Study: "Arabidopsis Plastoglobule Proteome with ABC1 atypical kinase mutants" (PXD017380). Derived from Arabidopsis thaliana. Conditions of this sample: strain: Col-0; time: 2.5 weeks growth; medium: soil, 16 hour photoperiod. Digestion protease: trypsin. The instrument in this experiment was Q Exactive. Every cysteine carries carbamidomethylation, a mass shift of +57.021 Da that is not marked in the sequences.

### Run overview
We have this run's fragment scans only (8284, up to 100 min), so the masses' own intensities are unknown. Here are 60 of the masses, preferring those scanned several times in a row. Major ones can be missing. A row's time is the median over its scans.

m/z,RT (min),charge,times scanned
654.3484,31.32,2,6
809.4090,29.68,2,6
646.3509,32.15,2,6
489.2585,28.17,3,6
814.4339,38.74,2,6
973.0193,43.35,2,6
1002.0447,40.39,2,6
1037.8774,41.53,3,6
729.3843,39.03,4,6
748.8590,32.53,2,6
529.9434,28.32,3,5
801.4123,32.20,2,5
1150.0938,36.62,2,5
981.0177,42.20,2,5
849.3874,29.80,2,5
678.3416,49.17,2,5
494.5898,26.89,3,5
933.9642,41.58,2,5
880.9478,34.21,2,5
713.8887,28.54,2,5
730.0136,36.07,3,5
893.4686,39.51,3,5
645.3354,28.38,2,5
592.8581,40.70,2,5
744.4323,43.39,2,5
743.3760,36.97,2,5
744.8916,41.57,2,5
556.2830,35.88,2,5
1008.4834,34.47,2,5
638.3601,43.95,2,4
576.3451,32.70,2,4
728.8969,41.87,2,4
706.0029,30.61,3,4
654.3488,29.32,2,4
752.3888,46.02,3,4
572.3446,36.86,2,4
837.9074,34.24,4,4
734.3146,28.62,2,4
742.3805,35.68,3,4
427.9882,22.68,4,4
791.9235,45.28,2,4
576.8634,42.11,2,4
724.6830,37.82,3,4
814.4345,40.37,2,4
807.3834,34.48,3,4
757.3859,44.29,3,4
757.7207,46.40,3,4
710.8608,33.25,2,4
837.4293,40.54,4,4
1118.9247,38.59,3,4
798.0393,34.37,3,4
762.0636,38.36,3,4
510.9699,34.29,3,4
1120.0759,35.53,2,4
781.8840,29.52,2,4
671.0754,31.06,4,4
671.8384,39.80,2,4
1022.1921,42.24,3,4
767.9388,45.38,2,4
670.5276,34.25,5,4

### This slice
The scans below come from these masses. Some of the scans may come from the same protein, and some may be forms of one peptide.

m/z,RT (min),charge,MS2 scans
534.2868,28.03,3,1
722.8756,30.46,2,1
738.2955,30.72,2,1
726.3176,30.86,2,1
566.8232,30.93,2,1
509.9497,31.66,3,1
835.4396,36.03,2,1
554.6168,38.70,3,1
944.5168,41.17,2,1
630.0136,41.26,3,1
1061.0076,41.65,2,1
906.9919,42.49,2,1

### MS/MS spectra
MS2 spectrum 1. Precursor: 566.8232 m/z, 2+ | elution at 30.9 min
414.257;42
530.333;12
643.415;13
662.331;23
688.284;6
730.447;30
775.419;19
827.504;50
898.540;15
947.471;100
Explained peaks: 530.333 (y6) | 643.415 (y7 +L) | 730.447 (y8 +S) | 827.504 (y9 +P) | 414.257 (y9^2) | 898.540 (y10 +A)
Candidate peptides:
* AYAPSLGLAAAK | 0.90
From: Cystine lyase CORI3 (CORI3, Q9SUR6)

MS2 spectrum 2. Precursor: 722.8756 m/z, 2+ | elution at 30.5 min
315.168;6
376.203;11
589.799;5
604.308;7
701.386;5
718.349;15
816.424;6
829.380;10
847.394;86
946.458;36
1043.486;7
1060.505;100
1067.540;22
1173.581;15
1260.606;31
Explained peaks: 604.308 (y5) | 718.349 (y6 +N) | 847.394 (y7 +E) | 946.458 (y8 +V) | 1060.505 (y9 +N) | 1173.581 (y10 +I) | 1260.606 (y11 +S) | 829.380 (y7-18) | 1043.486 (y9-17) | 315.168 (internal-SIN)
Candidate peptides:
* LASINVENVESNR | 0.99
From: Fructose-bisphosphate aldolase 6, cytosolic (FBA6, Q9SJQ9)

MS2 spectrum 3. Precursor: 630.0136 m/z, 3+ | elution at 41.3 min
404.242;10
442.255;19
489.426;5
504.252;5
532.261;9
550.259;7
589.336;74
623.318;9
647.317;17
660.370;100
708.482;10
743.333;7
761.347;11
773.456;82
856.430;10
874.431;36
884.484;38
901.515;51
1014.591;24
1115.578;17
Explained peaks: 589.336 (y6) | 660.370 (y7 +A) | 773.456 (y8 +L) | 901.515 (y9 +Q) | 1014.591 (y10 +I) | 761.347 (b8) | 874.431 (b9 +I) | 1115.578 (b11 +IQ) | 884.484 (y9-17) | 442.255 (y9-18^2) | 743.333 (b8-18) | 856.430 (b9-18)
Candidate peptides:
* GGPISYADIIQLAGQSAVK | 0.90
From: Thylakoid lumenal 29 kDa protein, chloroplastic (TL29, P82281)

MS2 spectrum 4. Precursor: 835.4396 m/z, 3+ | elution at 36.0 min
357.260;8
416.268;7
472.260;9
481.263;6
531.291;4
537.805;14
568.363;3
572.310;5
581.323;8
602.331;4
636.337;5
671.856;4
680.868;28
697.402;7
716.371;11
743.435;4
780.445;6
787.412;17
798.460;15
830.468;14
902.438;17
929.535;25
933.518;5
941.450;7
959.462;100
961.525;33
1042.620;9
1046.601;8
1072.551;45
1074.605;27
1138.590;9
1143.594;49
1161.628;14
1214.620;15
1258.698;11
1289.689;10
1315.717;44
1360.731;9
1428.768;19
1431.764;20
Explained peaks: -
Candidate peptides: unassigned

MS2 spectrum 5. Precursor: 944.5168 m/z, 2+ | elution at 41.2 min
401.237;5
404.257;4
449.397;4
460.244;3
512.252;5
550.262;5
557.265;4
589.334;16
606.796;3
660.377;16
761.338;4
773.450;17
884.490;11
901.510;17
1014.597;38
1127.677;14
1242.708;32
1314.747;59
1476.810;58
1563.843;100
The same neutral mass as scan 3, at another charge and at about the same time. The peaks in common include scan 3's b8, y6, y7, y8, y9 and y10.
Explained peaks: 404.257 (y4) | 589.334 (y6 +GQ) | 660.377 (y7 +A) | 773.450 (y8 +L) | 901.510 (y9 +Q) | 1014.597 (y10 +I) | 1127.677 (y11 +I) | 1242.708 (y12 +D) | 1476.810 (y14 +YA) | 1563.843 (y15 +S) | 761.338 (b8) | 884.490 (y9-17) | 557.265 (b6-18)
Candidate peptides:
* GGPISYADIIQLAGQSAVK | 0.99
From: Thylakoid lumenal 29 kDa protein, chloroplastic (TL29, P82281)

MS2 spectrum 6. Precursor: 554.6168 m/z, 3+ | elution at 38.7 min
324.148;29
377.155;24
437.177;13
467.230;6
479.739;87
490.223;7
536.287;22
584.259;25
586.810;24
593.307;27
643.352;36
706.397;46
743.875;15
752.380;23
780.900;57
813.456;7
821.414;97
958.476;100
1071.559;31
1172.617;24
Explained peaks: 593.307 (y5) | 706.397 (y6 +L) | 821.414 (y7 +D) | 958.476 (y8 +H) | 479.739 (y8^2) | 1071.559 (y9 +L) | 536.287 (y9^2) | 1172.617 (y10 +T) | 586.810 (y10^2) | 643.352 (y11^2 +L) | 752.380 (y12^2 +W[+31.9898]) | 780.900 (y13^2 +G) | 490.223 (b4) | 743.875 (y12-17^2) | 467.230 (internal-TLHD)
Candidate peptides:
* TGW[+31.9898]LTLHDLDGVFR | 0.90
From: Cystine lyase CORI3 (CORI3, Q9SUR6)

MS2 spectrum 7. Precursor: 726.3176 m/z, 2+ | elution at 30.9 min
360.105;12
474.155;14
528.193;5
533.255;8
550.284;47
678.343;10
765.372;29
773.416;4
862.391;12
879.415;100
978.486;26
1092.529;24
Explained peaks: 550.284 (y4) | 678.343 (y5 +Q) | 765.372 (y6 +S) | 879.415 (y7 +N) | 978.486 (y8 +V) | 1092.529 (y9 +N) | 360.105 (b3 +DDE) | 474.155 (b4 +N) | 533.255 (y4-17) | 862.391 (y7-17)
Candidate peptides:
* DDENVNSQPFMR | 0.99
From: Ribulose bisphosphate carboxylase large chain (rbcL, O03042) (or a close relative)

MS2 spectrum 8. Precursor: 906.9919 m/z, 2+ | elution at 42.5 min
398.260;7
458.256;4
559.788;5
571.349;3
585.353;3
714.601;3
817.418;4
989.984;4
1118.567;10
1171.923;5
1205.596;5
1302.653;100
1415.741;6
Explained peaks: 817.418 (y6) | 1118.567 (y9 +PGF) | 559.788 (y9^2) | 1205.596 (y10 +S) | 1302.653 (y11 +P) | 1415.741 (y12 +L)
Candidate peptides:
* ANVLLPSPGFPW[+31.9898]DLVR | 0.35
From: Cystine lyase CORI3 (CORI3, Q9SUR6), if the peptide is right

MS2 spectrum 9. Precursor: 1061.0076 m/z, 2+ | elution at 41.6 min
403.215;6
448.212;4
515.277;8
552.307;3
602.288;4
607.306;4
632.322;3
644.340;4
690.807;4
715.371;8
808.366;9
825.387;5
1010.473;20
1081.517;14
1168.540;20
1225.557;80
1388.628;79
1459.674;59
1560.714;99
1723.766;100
Explained peaks: 825.387 (y6) | 1010.473 (y8 +GQ) | 1081.517 (y9 +A) | 1225.557 (y11 +GS) | 1388.628 (y12 +Y) | 1459.674 (y13 +A) | 1560.714 (y14 +T) | 1723.766 (y15 +Y) | 1168.540 (b12) | 808.366 (y6-17) | 644.340 (b6-18) | 715.371 (b7-18)
Candidate peptides:
* GNLLYTAYGSAGQW[+31.9898]GLFDR | 0.85
From: Thylakoid lumenal 29 kDa protein, chloroplastic (TL29, P82281)

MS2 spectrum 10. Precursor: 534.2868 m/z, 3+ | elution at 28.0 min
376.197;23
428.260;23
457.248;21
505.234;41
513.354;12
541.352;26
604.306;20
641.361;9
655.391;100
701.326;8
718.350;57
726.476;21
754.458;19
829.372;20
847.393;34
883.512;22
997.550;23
Relative to scan 2, this peptide measures about 156.10 Da heavier. Recurring here: scan 2's y5, y6 and y7.
Explained peaks: 376.197 (y3 +SNR) | 505.234 (y4 +E) | 604.306 (y5 +V) | 718.350 (y6 +N) | 847.393 (y7 +E) | 428.260 (b4) | 541.352 (b5 +I) | 655.391 (b6 +N) | 754.458 (b7 +V) | 883.512 (b8 +E) | 997.550 (b9 +N) | 701.326 (y6-17) | 829.372 (y7-18) | 513.354 (a5)
Candidate peptides:
* RLASINVENVESNR | 0.99
From: Fructose-bisphosphate aldolase 6, cytosolic (FBA6, Q9SJQ9)

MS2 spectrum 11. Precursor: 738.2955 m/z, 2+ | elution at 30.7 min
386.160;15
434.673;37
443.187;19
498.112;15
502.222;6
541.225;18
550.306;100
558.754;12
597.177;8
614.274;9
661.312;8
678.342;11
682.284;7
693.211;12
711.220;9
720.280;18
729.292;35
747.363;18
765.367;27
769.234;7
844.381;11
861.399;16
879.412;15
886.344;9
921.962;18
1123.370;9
Explained peaks: 678.342 (y5) | 765.367 (y6 +S) | 879.412 (y7 +N) | 498.112 (b4) | 597.177 (b5 +V) | 711.220 (b6 +N) | 661.312 (y5-17) | 747.363 (y6-18) | 861.399 (y7-18) | 693.211 (b6-18) | 729.292 (parent-18^2)
Candidate peptides:
* DDENVNSQPFMR, carrying an aluminium ion in place of three protons (+23.958 Da) at an undetermined site | 0.40
From: Ribulose bisphosphate carboxylase large chain (rbcL, O03042) (or a close relative), if the peptide is right

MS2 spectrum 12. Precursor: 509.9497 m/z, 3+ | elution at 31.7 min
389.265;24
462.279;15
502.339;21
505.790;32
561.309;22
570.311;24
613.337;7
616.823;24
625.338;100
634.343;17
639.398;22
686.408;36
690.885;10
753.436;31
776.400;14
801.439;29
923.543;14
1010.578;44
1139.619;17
Explained peaks: 502.339 (y4) | 639.398 (y5 +H) | 753.436 (y6 +N) | 923.543 (y8 +GL) | 462.279 (y8^2) | 1010.578 (y9 +S) | 505.790 (y9^2) | 1139.619 (y10 +E) | 570.311 (y10^2) | 634.343 (y11^2 +Q) | 690.885 (y12^2 +L) | 561.309 (y10-18^2) | 625.338 (y11-18^2)
Candidate peptides:
* FLQESGLNHITIR | 0.99
From: hypothetical protein (AT9943_LOCUS17567, A0A7G2F3G0)

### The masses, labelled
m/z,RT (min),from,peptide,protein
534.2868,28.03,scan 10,RLASINVENVESNR,FBA6
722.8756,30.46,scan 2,LASINVENVESNR,FBA6
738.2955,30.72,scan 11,"DDENVNSQPFMR and an aluminium ion in place of three protons (+23.958 Da), position not fixed by the fragments (only a guess)","rbcL (or a close relative), if the peptide is right"
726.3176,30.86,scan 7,DDENVNSQPFMR,rbcL (or a close relative)
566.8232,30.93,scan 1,AYAPSLGLAAAK,CORI3
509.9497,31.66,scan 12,FLQESGLNHITIR,hypothetical protein (A0A7G2F3G0)
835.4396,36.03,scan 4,not assigned,-
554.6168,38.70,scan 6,TGW[+31.9898]LTLHDLDGVFR,CORI3
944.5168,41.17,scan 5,GGPISYADIIQLAGQSAVK,TL29
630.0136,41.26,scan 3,GGPISYADIIQLAGQSAVK,TL29
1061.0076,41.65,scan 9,GNLLYTAYGSAGQW[+31.9898]GLFDR,TL29
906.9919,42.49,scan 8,ANVLLPSPGFPW[+31.9898]DLVR (only a guess),"CORI3, if the peptide is right"

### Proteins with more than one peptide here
- Scans 1 and 6: 2 peptides of Cystine lyase CORI3 (CORI3, Q9SUR6). These scans cover residues 72-83 and 254-267 of its 422 residues. Scan 8 may belong here too.
- Scans 2 and 10: 2 peptides of Fructose-bisphosphate aldolase 6, cytosolic (FBA6, Q9SJQ9). These scans cover residues 39-52 of its 358 residues.
- Scans 3, 5 and 9: 2 peptides of Thylakoid lumenal 29 kDa protein, chloroplastic (TL29, P82281). These scans cover residues 174-192 and 210-228 of its 349 residues.